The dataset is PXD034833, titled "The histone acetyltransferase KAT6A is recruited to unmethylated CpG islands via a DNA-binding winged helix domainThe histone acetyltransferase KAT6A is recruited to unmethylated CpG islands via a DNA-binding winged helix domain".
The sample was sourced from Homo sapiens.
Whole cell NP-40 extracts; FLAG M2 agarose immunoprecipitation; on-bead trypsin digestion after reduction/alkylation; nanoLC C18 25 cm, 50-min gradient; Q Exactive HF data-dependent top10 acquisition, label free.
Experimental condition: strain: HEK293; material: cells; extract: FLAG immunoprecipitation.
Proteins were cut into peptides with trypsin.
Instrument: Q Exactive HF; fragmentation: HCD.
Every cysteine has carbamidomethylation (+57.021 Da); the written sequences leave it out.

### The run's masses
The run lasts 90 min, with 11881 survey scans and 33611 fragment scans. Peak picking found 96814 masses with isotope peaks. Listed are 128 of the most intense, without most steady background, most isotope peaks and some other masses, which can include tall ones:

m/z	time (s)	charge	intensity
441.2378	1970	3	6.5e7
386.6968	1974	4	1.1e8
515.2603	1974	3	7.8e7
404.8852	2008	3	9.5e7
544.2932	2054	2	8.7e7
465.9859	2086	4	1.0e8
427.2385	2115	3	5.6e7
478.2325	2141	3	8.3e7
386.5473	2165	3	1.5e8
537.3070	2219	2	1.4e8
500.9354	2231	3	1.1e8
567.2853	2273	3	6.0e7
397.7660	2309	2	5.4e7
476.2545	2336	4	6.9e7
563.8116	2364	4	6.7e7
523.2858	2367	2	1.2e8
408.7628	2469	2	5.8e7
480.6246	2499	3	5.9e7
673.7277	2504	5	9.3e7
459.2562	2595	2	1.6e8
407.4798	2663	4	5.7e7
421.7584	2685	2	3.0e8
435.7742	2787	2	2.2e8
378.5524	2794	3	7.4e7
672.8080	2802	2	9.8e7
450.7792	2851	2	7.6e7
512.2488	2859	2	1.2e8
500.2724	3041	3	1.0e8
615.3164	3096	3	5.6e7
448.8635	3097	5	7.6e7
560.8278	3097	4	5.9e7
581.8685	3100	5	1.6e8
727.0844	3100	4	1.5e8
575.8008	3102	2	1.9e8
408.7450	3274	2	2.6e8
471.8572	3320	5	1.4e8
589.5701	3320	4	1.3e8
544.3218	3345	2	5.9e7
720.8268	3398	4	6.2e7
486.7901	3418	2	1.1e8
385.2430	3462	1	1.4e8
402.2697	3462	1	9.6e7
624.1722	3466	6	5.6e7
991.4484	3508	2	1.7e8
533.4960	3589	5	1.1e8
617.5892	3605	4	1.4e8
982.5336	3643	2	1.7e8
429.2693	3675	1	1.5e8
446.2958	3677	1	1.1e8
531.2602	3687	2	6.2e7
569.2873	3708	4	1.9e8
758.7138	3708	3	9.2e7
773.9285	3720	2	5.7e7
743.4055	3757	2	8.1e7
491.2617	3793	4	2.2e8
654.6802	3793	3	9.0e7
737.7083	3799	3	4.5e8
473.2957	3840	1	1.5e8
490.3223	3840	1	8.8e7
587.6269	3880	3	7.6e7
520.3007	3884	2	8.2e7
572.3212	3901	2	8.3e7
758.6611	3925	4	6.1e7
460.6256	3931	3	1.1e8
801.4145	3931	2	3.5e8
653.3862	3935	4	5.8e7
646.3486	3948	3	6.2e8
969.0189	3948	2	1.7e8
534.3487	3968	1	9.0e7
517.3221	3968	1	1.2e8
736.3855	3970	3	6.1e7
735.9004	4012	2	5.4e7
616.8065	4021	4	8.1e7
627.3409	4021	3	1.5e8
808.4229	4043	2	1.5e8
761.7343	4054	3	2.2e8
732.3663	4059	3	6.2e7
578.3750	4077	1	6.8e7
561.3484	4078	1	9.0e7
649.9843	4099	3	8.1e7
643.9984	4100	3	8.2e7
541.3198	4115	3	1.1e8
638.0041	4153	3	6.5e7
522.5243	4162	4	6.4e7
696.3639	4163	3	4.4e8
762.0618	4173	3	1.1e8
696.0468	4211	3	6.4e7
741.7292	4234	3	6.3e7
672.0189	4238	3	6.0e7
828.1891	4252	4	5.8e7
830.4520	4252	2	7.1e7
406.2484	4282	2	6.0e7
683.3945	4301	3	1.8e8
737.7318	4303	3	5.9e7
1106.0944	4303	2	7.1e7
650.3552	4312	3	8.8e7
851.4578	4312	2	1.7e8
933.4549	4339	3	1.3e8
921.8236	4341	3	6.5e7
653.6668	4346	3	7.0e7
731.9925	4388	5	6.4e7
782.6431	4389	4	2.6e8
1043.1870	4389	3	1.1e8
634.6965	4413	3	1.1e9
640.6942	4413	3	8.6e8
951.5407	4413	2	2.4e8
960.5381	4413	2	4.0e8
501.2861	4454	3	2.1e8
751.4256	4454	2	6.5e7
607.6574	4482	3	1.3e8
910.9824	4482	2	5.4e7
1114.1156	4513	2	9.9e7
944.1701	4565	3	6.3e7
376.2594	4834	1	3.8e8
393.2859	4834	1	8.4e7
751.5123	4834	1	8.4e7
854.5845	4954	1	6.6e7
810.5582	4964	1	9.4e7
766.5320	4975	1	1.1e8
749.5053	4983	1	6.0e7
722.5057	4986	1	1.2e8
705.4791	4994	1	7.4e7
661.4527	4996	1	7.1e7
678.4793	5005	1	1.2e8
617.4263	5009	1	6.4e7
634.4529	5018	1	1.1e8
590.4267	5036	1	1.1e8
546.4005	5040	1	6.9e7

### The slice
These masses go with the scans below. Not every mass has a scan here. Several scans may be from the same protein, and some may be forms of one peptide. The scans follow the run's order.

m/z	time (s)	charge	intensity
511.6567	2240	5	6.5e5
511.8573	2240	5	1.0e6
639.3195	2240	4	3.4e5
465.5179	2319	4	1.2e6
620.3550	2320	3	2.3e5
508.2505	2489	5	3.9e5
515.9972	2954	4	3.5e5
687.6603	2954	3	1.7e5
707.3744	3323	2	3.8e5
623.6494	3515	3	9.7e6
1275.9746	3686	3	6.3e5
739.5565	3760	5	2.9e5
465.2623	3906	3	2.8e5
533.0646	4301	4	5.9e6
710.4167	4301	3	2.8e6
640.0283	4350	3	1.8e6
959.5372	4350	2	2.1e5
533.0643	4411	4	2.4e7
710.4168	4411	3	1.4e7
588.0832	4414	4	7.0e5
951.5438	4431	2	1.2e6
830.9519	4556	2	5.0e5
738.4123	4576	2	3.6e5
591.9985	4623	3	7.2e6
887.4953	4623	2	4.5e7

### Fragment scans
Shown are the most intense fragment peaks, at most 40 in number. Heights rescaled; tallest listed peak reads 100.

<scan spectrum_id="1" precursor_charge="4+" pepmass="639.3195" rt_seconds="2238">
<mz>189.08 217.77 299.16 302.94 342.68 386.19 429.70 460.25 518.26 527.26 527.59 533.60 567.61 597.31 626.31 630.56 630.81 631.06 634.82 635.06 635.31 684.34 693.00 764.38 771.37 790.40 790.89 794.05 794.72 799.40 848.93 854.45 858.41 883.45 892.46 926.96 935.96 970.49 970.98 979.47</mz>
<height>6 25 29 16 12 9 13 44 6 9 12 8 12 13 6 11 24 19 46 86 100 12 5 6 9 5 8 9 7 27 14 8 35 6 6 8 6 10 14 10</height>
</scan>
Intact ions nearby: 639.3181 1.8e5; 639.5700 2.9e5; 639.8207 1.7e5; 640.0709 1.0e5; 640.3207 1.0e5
Candidates:
  QKQRPSEERICNAVSSSHGLDR (0.90)
Protein: Histone acetyltransferase KAT6A (KAT6A, Q92794)
Matched peaks: 460.25 = y4 | 597.31 = y5 | 299.16 = y5^2 | 684.34 = y6 | 342.68 = y6^2 | 771.37 = y7 | 386.19 = y7^2 | 858.41 = y8 | 429.70 = y8^2 | 567.61 = y15^3 | 854.45 = b7 | 799.40 = b13^2 | 848.93 = b14^2 | 892.46 = b15^2 | 935.96 = b16^2 | 979.47 = b17^2 | 794.05 = b21^3 | 790.40 = b13-H2O^2 | 790.89 = b13-NH3^2 | 883.45 = b15-H2O^2 | 926.96 = b16-H2O^2 | 634.82 = precursor-H2O^4 | 635.06 = precursor-NH3^4 | 635.31 = precursor-NH3^4 13C

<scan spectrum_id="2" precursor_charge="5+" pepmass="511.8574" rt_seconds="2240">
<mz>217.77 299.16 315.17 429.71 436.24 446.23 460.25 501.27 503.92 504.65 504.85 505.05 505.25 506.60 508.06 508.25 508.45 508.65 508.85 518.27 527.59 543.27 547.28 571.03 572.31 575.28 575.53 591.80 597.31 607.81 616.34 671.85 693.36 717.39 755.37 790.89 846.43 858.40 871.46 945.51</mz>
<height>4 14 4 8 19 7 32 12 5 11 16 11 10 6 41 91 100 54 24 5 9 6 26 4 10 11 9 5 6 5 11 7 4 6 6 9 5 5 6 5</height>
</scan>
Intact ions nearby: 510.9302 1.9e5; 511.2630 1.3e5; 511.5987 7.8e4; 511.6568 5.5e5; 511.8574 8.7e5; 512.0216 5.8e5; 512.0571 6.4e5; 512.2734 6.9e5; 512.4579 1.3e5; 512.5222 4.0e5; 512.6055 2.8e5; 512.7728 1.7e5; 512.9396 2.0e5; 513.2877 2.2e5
Candidates:
  QKQRPSEERICNAVSSSHGLDR at M+1 (0.60)
Protein: Histone acetyltransferase KAT6A (KAT6A, Q92794), if the peptide is right
Matched peaks: 460.25 = y4 | 597.31 = y5 | 299.16 = y5^2 | 858.40 = y8 | 429.71 = y8^2 | 755.37 = b12-NH3^2 | 790.89 = b13-NH3^2 | 508.06 = precursor-H2O^5 | 508.25 = precursor-NH3^5 | 508.45 = precursor-NH3^5 13C | 508.65 = precursor-NH3^5 13C2 | 508.85 = precursor-NH3^5 13C3

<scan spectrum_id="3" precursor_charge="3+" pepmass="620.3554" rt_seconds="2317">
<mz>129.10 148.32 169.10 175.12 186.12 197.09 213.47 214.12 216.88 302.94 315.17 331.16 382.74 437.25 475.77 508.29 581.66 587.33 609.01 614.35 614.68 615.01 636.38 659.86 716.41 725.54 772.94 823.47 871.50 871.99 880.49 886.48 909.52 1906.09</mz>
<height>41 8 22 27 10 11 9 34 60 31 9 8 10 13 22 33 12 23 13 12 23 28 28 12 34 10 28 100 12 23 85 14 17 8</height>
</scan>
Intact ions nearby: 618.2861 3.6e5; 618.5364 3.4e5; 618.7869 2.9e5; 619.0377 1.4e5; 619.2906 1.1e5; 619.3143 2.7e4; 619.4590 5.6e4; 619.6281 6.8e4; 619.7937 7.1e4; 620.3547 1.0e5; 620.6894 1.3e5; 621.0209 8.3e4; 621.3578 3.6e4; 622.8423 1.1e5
Candidates:
  VNTLIRPDGEKKAYVR (0.99)
Protein: Large ribosomal subunit protein uL23 (RPL23A, P62750)
Matched peaks: 175.12 = y1 | 437.25 = y3 | 508.29 = y4 | 636.38 = y5 | 382.74 = y6^2 | 475.77 = y8^2 | 659.86 = y11^2 | 716.41 = y12^2 | 772.94 = y13^2 | 823.47 = y14^2 | 880.49 = y15^2 | 587.33 = y15^3 | 214.12 = b2 | 315.17 = b3 | 909.52 = b8 | 871.50 = y15-H2O^2 | 871.99 = y15-NH3^2 | 197.09 = b2-NH3 | 186.12 = a2 | 614.35 = precursor-H2O^3 | 614.68 = precursor-NH3^3

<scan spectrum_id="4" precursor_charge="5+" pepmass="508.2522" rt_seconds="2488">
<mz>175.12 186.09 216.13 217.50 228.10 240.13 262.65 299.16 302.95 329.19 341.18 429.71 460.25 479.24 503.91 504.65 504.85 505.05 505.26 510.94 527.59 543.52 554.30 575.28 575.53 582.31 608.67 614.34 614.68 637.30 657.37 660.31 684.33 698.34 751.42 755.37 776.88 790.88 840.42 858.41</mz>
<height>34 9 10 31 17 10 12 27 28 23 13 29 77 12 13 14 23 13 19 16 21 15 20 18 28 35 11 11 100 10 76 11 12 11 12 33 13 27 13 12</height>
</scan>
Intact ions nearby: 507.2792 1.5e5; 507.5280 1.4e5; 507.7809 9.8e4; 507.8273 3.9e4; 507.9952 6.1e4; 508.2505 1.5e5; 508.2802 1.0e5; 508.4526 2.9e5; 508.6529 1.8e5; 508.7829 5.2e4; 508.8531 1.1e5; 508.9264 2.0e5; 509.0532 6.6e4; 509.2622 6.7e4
Compared with scan 1, the neutral mass is about 17.02 Da lighter. The peaks in common include scan 1's y4, y5^2, y6, y8 and y8^2. Shifted by that mass, divided by the ion's charge: scan 1's b13^2 to 790.88, b14^2 to 840.42.
Candidates:
  [Gln->pyro-Glu]-QKQRPSEERICNAVSSSHGLDR (0.90)
Protein: Histone acetyltransferase KAT6A (KAT6A, Q92794)
Matched peaks: 175.12 = y1 | 460.25 = y4 | 299.16 = y5^2 | 684.33 = y6 | 858.41 = y8 | 429.71 = y8^2 | 479.24 = y9^2 | 240.13 = b2 | 262.65 = b4^2 | 698.34 = b11^2 | 755.37 = b12^2 | 503.91 = b12^3 | 790.88 = b13^2 | 527.59 = b13^3 | 840.42 = b14^2 | 504.65 = precursor-H2O^5 | 504.85 = precursor-NH3^5 | 186.09 = int(NA) | 505.05 = precursor-NH3^5 13C

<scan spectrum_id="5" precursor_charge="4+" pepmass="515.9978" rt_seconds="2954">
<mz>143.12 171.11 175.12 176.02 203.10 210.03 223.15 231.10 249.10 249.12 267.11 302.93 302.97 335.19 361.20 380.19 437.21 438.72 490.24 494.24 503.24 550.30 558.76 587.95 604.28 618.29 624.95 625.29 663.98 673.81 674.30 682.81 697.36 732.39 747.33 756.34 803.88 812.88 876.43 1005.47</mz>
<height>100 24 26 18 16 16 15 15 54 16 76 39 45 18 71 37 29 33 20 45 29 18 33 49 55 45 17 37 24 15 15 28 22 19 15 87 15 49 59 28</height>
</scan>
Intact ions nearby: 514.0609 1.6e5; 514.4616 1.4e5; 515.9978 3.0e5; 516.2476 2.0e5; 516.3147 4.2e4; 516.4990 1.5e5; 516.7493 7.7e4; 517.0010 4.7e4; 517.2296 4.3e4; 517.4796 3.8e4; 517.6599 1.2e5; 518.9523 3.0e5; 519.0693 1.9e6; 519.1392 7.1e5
Candidates:
  AVEHIFETEEGSKNEWR (0.99)
Protein: Spindlin-3 (SPIN3, Q5JUX0)
Matched peaks: 175.12 = y1 | 361.20 = y2 | 490.24 = y3 | 604.28 = y4 | 732.39 = y5 | 876.43 = y7 | 438.72 = y7^2 | 1005.47 = y8 | 503.24 = y8^2 | 618.29 = y10^2 | 682.81 = y11^2 | 756.34 = y12^2 | 812.88 = y13^2 | 587.95 = y14^3 | 663.98 = y16^3 | 171.11 = b2 | 437.21 = b4 | 550.30 = b5 | 697.36 = b6 | 494.24 = y8-H2O^2 | 558.76 = y9-H2O^2 | 673.81 = y11-H2O^2 | 674.30 = y11-NH3^2 | 747.33 = y12-H2O^2 | 803.88 = y13-H2O^2 | 143.12 = a2 | 203.10 = int(ET-CO) | 231.10 = int(ET) | 249.10 = int(EH-H2O) | 267.11 = int(EH) | 380.19 = int(EHI)

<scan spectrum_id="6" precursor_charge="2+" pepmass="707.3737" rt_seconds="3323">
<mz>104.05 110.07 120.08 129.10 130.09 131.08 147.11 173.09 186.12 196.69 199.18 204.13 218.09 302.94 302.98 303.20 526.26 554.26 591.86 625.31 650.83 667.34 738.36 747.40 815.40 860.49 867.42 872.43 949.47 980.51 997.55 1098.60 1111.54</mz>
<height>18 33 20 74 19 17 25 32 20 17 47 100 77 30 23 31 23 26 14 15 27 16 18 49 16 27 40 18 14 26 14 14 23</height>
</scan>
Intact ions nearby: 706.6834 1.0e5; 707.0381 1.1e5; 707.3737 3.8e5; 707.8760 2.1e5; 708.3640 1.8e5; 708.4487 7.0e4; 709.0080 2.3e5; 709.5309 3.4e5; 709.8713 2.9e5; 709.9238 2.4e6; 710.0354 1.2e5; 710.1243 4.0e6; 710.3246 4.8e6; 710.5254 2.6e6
Candidates:
  ISDTHLAEIMVGK (0.99)
Protein: Spindlin-3 (SPIN3, Q5JUX0)
Matched peaks: 147.11 = y1 | 204.13 = y2 | 303.20 = y3 | 747.40 = y7 | 860.49 = y8 | 997.55 = y9 | 1098.60 = y10 | 650.83 = y12^2 | 554.26 = b5 | 667.34 = b6 | 867.42 = b8 | 980.51 = b9 | 1111.54 = b10 | 129.10 = y1-H2O | 130.09 = y1-NH3 | 186.12 = y2-H2O | 625.31 = b12-H2O^2 | 526.26 = a5 | 104.05 = immonium M | 110.07 = immonium H

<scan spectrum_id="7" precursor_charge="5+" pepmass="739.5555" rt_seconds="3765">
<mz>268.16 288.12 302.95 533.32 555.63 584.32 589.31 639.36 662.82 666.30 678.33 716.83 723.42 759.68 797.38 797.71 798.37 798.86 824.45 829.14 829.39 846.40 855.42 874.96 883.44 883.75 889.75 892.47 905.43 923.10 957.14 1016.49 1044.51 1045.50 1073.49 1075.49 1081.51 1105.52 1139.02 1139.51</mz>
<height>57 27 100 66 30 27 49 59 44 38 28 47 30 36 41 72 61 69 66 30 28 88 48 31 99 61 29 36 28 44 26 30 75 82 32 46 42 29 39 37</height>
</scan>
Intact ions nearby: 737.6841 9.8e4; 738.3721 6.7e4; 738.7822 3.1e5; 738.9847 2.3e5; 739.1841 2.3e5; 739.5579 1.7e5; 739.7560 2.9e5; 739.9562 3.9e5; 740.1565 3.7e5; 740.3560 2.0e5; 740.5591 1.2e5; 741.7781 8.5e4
Candidates:
  GQPVAPYNTTQFLMDDHDQEEPDLKTGLYSKR (0.90)
Protein: Protein HEXIM1 (HEXIM1, O94992)
Matched peaks: 723.42 = y6 | 824.45 = y7 | 533.32 = y9^2 | 639.36 = y11^2 | 1073.49 = y18^2 | 1139.02 = y19^2 | 759.68 = y19^3 | 797.38 = y20^3 | 846.40 = y21^3 | 268.16 = int(PVA) | 797.71 = y20^3 13C

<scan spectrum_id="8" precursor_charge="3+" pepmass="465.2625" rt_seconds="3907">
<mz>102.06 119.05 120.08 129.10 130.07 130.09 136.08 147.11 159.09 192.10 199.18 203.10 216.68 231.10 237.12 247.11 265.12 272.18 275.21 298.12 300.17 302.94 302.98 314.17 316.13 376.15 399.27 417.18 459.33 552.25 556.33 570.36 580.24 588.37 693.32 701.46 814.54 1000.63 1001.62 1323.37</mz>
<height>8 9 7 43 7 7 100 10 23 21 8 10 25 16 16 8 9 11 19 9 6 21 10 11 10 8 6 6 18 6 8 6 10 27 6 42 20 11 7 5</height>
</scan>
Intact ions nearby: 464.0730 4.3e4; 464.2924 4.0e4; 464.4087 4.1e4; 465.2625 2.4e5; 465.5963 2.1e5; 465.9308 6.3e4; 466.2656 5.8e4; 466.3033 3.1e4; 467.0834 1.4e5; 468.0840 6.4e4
Candidates:
  YTEWILEAIKK (0.99)
Protein: Histone acetyltransferase KAT6A (KAT6A, Q92794)
Matched peaks: 147.11 = y1 | 275.21 = y2 | 459.33 = y4 | 588.37 = y5 | 701.46 = y6 | 814.54 = y7 | 1000.63 = y8 | 265.12 = b2 | 580.24 = b4 | 693.32 = b5 | 129.10 = y1-H2O | 130.09 = y1-NH3 | 570.36 = y5-H2O | 399.27 = y7-NH3^2 | 556.33 = y9-H2O^2 | 247.11 = b2-H2O | 376.15 = b3-H2O | 237.12 = a2 | 203.10 = int(TE-CO) | 231.10 = int(TE) | 272.18 = int(WI-CO) | 298.12 = int(EW-H2O) | 300.17 = int(WI) | 314.17 = int(LEA) | 316.13 = int(EW) | 417.18 = int(TEW) | 102.06 = immonium E | 136.08 = immonium Y | 159.09 = immonium W

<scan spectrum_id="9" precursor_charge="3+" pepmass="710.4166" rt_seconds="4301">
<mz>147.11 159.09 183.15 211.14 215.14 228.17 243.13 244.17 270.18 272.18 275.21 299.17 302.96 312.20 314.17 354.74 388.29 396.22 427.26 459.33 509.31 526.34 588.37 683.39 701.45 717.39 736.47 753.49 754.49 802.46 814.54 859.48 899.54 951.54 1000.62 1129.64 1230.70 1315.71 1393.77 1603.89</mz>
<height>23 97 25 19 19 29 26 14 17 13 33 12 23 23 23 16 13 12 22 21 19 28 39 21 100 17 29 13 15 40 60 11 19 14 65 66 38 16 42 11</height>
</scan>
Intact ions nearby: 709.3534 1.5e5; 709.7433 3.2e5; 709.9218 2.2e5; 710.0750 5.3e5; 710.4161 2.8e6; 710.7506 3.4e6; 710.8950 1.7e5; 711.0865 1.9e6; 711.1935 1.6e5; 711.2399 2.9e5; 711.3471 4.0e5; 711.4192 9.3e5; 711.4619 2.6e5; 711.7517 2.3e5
Against scan 8, the neutral mass is about 735.46 Da heavier. Recurring here: that scan's y1, y2, y4, y5, y6, y7 and y8. Moved by the same mass: that scan's b4 to 1315.71 (b11 here).
Candidates:
  VKLANPLYTEWILEAIKK (0.99)
Protein: Histone acetyltransferase KAT6A (KAT6A, Q92794)
Matched peaks: 147.11 = y1 | 275.21 = y2 | 388.29 = y3 | 459.33 = y4 | 588.37 = y5 | 701.45 = y6 | 814.54 = y7 | 1000.62 = y8 | 1230.70 = y10 | 1393.77 = y11 | 802.46 = y13^2 | 859.48 = y14^2 | 951.54 = y16^2 | 228.17 = b2 | 526.34 = b5 | 312.20 = b6^2 | 736.47 = b7 | 899.54 = b8 | 1315.71 = b11 | 211.14 = b2-NH3 | 509.31 = b5-NH3 | 215.14 = int(LE-CO) | 243.13 = int(LE) | 299.17 = int(LAN) | 314.17 = int(LEA) | 396.22 = int(LANP) | 427.26 = int(ILEA) | 159.09 = immonium W

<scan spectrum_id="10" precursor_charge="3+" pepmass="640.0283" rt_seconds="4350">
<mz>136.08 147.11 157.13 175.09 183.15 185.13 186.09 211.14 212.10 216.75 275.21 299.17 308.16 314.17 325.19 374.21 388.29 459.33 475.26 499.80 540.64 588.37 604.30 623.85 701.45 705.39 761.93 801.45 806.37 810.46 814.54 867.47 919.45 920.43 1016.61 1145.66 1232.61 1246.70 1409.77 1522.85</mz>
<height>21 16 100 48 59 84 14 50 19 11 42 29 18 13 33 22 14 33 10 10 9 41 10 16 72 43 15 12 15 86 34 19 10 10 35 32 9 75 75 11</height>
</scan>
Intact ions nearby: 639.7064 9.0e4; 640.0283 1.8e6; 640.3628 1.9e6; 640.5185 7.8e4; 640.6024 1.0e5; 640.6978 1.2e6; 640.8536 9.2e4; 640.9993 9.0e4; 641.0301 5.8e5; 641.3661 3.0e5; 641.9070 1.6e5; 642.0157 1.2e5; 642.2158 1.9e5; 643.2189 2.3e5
Against scan 9, this peptide measures about 211.16 Da lighter. Shared peaks include scan 9's y1, y2, y3, y4, y5, y6 and y7.
Candidates:
  LANPLYTEW[Oxidation]ILEAIKK (0.90)
Protein: Histone acetyltransferase KAT6A (KAT6A, Q92794)
Matched peaks: 147.11 = y1 | 275.21 = y2 | 388.29 = y3 | 459.33 = y4 | 588.37 = y5 | 701.45 = y6 | 814.54 = y7 | 1016.61 = y8 | 1145.66 = y9 | 1246.70 = y10 | 623.85 = y10^2 | 1409.77 = y11 | 705.39 = y11^2 | 1522.85 = y12 | 761.93 = y12^2 | 810.46 = y13^2 | 540.64 = y13^3 | 867.47 = y14^2 | 185.13 = b2 | 299.17 = b3 | 499.80 = y8-H2O^2 | 801.45 = y13-H2O^2 | 157.13 = a2 | 183.15 = int(PL-CO) | 186.09 = int(AN) | 211.14 = int(PL) | 212.10 = int(NP) | 314.17 = int(LEA) | 325.19 = int(NPL) | 374.21 = int(PLY) | 475.26 = int(PLYT) | 604.30 = int(PLYTE) | 806.37 = int(PLYTEW[Oxidation]) | 136.08 = immonium Y

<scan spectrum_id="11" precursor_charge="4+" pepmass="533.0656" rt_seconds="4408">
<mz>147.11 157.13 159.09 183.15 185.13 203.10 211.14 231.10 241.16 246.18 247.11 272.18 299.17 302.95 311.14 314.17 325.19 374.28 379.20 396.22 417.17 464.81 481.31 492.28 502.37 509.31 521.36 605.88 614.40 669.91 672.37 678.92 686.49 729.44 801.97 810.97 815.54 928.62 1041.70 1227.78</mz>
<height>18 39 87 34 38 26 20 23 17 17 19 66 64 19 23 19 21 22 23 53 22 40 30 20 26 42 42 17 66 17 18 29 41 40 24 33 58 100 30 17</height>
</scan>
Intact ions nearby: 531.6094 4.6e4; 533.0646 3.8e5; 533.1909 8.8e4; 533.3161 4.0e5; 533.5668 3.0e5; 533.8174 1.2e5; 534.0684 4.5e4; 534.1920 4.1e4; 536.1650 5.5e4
Against scan 10, the neutral mass is about 211.17 Da heavier. Shared peaks include that scan's b2, b3 and y1. Shifted by that mass, divided by the ion's charge: scan 10's y8 to 1227.78 (y10 here), y10^2 to 729.44 (y12^2 here), y11^2 to 810.97 (y13^2 here).
Candidates:
  LANPLYTEWILEAIKKVK (0.99)
Protein: Histone acetyltransferase KAT6A (KAT6A, Q92794)
Matched peaks: 147.11 = y1 | 246.18 = y2 | 374.28 = y3 | 502.37 = y4 | 686.49 = y6 | 815.54 = y7 | 928.62 = y8 | 464.81 = y8^2 | 1041.70 = y9 | 521.36 = y9^2 | 1227.78 = y10 | 614.40 = y10^2 | 678.92 = y11^2 | 729.44 = y12^2 | 810.97 = y13^2 | 185.13 = b2 | 299.17 = b3 | 396.22 = b4 | 509.31 = b5 | 672.37 = b6 | 605.88 = y10-NH3^2 | 669.91 = y11-H2O^2 | 801.97 = y13-H2O^2 | 379.20 = b4-NH3 | 492.28 = b5-NH3 | 157.13 = a2 | 481.31 = a5 | 183.15 = int(PL-CO) | 203.10 = int(TE-CO) | 211.14 = int(PL) | 231.10 = int(TE) | 314.17 = int(LEA) | 325.19 = int(NPL) | 417.17 = int(TEW) | 159.09 = immonium W

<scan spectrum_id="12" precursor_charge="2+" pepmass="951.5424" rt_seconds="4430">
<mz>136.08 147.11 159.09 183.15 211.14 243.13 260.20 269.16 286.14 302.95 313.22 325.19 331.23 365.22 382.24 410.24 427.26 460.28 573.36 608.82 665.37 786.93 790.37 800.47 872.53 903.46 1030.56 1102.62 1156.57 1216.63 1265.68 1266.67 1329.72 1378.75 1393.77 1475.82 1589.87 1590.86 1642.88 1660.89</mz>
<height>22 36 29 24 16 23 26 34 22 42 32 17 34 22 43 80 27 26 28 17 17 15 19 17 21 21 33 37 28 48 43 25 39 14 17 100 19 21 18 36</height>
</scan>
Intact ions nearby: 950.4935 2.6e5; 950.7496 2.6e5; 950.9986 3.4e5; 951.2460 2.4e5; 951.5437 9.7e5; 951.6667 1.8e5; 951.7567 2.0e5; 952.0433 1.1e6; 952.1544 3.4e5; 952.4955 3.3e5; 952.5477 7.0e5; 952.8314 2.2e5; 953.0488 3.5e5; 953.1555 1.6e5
Candidates:
  KLANPLYTEWILEAIK (0.99)
Protein: Histone acetyltransferase KAT6A (KAT6A, Q92794)
Matched peaks: 147.11 = y1 | 260.20 = y2 | 331.23 = y3 | 460.28 = y4 | 573.36 = y5 | 872.53 = y7 | 1102.62 = y9 | 1265.68 = y10 | 1378.75 = y11 | 1475.82 = y12 | 1589.87 = y13 | 1660.89 = y14 | 313.22 = b3 | 427.26 = b4 | 800.47 = b7 | 1030.56 = b9 | 1216.63 = b10 | 608.82 = b10^2 | 1329.72 = b11 | 665.37 = b11^2 | 1642.88 = b14 | 786.93 = y13-NH3^2 | 410.24 = b4-NH3 | 183.15 = int(PL-CO) | 211.14 = int(PL) | 243.13 = int(LE) | 325.19 = int(NPL) | 790.37 = int(PLYTEW) | 136.08 = immonium Y | 159.09 = immonium W

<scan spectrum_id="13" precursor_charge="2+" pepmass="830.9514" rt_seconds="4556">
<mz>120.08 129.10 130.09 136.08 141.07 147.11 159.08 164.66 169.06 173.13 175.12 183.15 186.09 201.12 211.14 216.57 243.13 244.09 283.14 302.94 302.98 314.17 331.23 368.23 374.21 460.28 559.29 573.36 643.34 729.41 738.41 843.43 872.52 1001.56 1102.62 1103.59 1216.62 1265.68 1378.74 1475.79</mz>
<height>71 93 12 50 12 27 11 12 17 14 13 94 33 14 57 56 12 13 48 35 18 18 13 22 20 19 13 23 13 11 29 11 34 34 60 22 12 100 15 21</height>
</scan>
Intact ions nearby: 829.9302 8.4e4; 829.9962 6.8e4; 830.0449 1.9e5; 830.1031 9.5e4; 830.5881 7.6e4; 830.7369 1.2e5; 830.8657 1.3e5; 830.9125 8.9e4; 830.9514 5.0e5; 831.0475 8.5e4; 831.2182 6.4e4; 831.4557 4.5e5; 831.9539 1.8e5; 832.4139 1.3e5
Against scan 12, the neutral mass is about 241.18 Da lighter. Recurring here: scan 12's y1, y3, y4, y5, y7, y9 and y10. Moved by the same mass: that scan's b4 to 186.09 (b2 here), b7 to 559.29 (b5 here).
Candidates:
  ANPLYTEWILEAIK (0.99)
Protein: Histone acetyltransferase KAT6A (KAT6A, Q92794)
Matched peaks: 147.11 = y1 | 331.23 = y3 | 460.28 = y4 | 573.36 = y5 | 872.52 = y7 | 1001.56 = y8 | 1102.62 = y9 | 1265.68 = y10 | 738.41 = y12^2 | 186.09 = b2 | 283.14 = b3 | 559.29 = b5 | 129.10 = y1-H2O | 130.09 = y1-NH3 | 729.41 = y12-H2O^2 | 169.06 = b2-NH3 | 183.15 = int(PL-CO) | 211.14 = int(PL) | 243.13 = int(LE) | 314.17 = int(LEA) | 374.21 = int(PLY) | 136.08 = immonium Y

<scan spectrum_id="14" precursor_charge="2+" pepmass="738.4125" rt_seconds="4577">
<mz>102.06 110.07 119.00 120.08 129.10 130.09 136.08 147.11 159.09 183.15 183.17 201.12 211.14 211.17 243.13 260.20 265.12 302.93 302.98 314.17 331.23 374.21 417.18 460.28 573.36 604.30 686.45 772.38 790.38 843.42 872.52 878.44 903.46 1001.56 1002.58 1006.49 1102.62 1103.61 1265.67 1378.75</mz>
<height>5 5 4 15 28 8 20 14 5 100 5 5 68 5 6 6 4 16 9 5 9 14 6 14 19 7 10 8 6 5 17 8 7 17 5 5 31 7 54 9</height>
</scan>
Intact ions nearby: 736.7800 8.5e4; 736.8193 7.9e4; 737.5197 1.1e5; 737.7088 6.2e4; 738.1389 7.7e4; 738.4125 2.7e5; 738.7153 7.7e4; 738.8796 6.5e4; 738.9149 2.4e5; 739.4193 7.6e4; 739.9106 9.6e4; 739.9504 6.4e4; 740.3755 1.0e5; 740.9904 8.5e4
Compared with scan 13, this peptide measures about 185.08 Da lighter. The peaks in common include scan 13's y1, y3, y4, y5, y7, y8, y9 and y10. Shifted by that mass: that scan's b5 to 374.21 (b3 here).
Candidates:
  PLYTEWILEAIK (0.99)
Protein: Histone acetyltransferase KAT6A (KAT6A, Q92794)
Matched peaks: 147.11 = y1 | 260.20 = y2 | 331.23 = y3 | 460.28 = y4 | 573.36 = y5 | 686.45 = y6 | 872.52 = y7 | 1001.56 = y8 | 1102.62 = y9 | 1265.67 = y10 | 1378.75 = y11 | 211.14 = b2 | 374.21 = b3 | 604.30 = b5 | 790.38 = b6 | 903.46 = b7 | 129.10 = y1-H2O | 130.09 = y1-NH3 | 183.15 = a2 | 243.13 = int(LE) | 265.12 = int(YT) | 314.17 = int(LEA) | 417.18 = int(TEW) | 102.06 = immonium E | 136.08 = immonium Y | 159.09 = immonium W

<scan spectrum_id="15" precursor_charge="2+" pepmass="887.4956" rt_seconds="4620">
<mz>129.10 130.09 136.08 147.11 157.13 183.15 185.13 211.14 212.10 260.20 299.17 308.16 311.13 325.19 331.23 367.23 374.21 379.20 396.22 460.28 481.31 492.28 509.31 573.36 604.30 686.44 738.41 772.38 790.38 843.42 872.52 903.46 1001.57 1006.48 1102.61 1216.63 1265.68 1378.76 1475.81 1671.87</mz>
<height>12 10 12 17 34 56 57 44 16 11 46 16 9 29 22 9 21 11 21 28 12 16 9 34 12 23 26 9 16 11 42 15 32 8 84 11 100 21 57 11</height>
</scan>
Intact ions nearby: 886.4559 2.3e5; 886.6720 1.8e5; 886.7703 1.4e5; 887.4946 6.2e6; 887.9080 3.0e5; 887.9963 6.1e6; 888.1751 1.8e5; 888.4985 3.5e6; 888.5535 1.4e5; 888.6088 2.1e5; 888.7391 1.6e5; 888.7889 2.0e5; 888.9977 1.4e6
Relative to scan 13, the neutral mass is about 113.09 Da heavier. Shared peaks include that scan's y3, y4, y5, y7, y8, y9, y10 and y12^2. Shifted by that mass: that scan's b2 to 299.17 (b3 here), b3 to 396.22 (b4 here).
Candidates:
  LANPLYTEWILEAIK (0.99)
Protein: Histone acetyltransferase KAT6A (KAT6A, Q92794)
Matched peaks: 147.11 = y1 | 260.20 = y2 | 331.23 = y3 | 460.28 = y4 | 573.36 = y5 | 686.44 = y6 | 872.52 = y7 | 1001.57 = y8 | 1102.61 = y9 | 1265.68 = y10 | 1378.76 = y11 | 1475.81 = y12 | 738.41 = y12^2 | 185.13 = b2 | 299.17 = b3 | 396.22 = b4 | 509.31 = b5 | 129.10 = y1-H2O | 130.09 = y1-NH3 | 379.20 = b4-NH3 | 492.28 = b5-NH3 | 157.13 = a2 | 481.31 = a5 | 183.15 = int(PL-CO) | 211.14 = int(PL) | 212.10 = int(NP) | 325.19 = int(NPL) | 374.21 = int(PLY) | 604.30 = int(PLYTE) | 790.38 = int(PLYTEW) | 136.08 = immonium Y

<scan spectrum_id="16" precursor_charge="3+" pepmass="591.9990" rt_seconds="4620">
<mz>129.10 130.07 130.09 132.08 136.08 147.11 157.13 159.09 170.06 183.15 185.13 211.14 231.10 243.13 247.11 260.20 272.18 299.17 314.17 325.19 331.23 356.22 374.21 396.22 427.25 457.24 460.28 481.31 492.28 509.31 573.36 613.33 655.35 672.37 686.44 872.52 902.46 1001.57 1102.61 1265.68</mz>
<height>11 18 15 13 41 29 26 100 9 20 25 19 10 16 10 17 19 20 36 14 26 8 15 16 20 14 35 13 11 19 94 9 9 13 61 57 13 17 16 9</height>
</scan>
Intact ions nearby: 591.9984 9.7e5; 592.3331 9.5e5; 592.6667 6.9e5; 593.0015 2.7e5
Same neutral mass as scan 15, in a different charge state and at about the same time. Recurring here: scan 15's y3, y4, y5, y6, y7, y8, y9 and y10.
Candidates:
  LANPLYTEWILEAIK (0.99)
Protein: Histone acetyltransferase KAT6A (KAT6A, Q92794)
Matched peaks: 147.11 = y1 | 260.20 = y2 | 331.23 = y3 | 460.28 = y4 | 573.36 = y5 | 686.44 = y6 | 872.52 = y7 | 1001.57 = y8 | 1102.61 = y9 | 1265.68 = y10 | 185.13 = b2 | 299.17 = b3 | 396.22 = b4 | 509.31 = b5 | 672.37 = b6 | 902.46 = b8 | 129.10 = y1-H2O | 130.09 = y1-NH3 | 492.28 = b5-NH3 | 655.35 = b6-NH3 | 157.13 = a2 | 481.31 = a5 | 183.15 = int(PL-CO) | 211.14 = int(PL) | 231.10 = int(TE) | 243.13 = int(LE) | 314.17 = int(LEA) | 325.19 = int(NPL) | 356.22 = int(ILE) | 374.21 = int(PLY) | 427.25 = int(ILEA) | 136.08 = immonium Y | 159.09 = immonium W

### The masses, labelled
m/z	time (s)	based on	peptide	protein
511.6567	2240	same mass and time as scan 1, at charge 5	QKQRPSEERICNAVSSSHGLDR	KAT6A
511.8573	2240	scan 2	QKQRPSEERICNAVSSSHGLDR at M+1 (uncertain)	KAT6A, if the peptide is right
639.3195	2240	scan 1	QKQRPSEERICNAVSSSHGLDR	KAT6A
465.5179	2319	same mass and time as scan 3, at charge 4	VNTLIRPDGEKKAYVR	RPL23A
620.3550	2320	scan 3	VNTLIRPDGEKKAYVR	RPL23A
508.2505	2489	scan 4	[Gln->pyro-Glu]-QKQRPSEERICNAVSSSHGLDR	KAT6A
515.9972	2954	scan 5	AVEHIFETEEGSKNEWR	SPIN3
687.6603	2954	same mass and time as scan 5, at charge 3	AVEHIFETEEGSKNEWR	SPIN3
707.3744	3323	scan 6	ISDTHLAEIMVGK	SPIN3
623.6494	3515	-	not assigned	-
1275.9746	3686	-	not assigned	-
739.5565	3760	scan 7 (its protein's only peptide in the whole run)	GQPVAPYNTTQFLMDDHDQEEPDLKTGLYSKR	HEXIM1 (rests on one peptide)
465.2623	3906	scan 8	YTEWILEAIKK	KAT6A
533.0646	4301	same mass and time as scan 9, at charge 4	VKLANPLYTEWILEAIKK	KAT6A
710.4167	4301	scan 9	VKLANPLYTEWILEAIKK	KAT6A
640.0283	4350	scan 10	LANPLYTEW[Oxidation]ILEAIKK	KAT6A
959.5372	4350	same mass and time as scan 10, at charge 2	LANPLYTEW[Oxidation]ILEAIKK	KAT6A
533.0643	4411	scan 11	LANPLYTEWILEAIKKVK	KAT6A
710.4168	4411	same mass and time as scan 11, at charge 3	LANPLYTEWILEAIKKVK	KAT6A
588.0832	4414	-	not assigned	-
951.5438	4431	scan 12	KLANPLYTEWILEAIK	KAT6A
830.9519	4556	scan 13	ANPLYTEWILEAIK	KAT6A
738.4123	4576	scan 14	PLYTEWILEAIK	KAT6A
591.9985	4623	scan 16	LANPLYTEWILEAIK	KAT6A
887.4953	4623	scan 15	LANPLYTEWILEAIK	KAT6A

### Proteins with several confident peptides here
- Scans 1, 4, 8, 9, 10, 11, 12, 13, 14, 15 and 16: 9 peptides of Histone acetyltransferase KAT6A (KAT6A, Q92794). These scans cover residues 2-21 and 23-44 of its 2004 residues. Scan 2 may belong here too.
- Scans 5 and 6: 2 peptides of Spindlin-3 (SPIN3, Q5JUX0). These scans cover residues 119-148 of its 258 residues.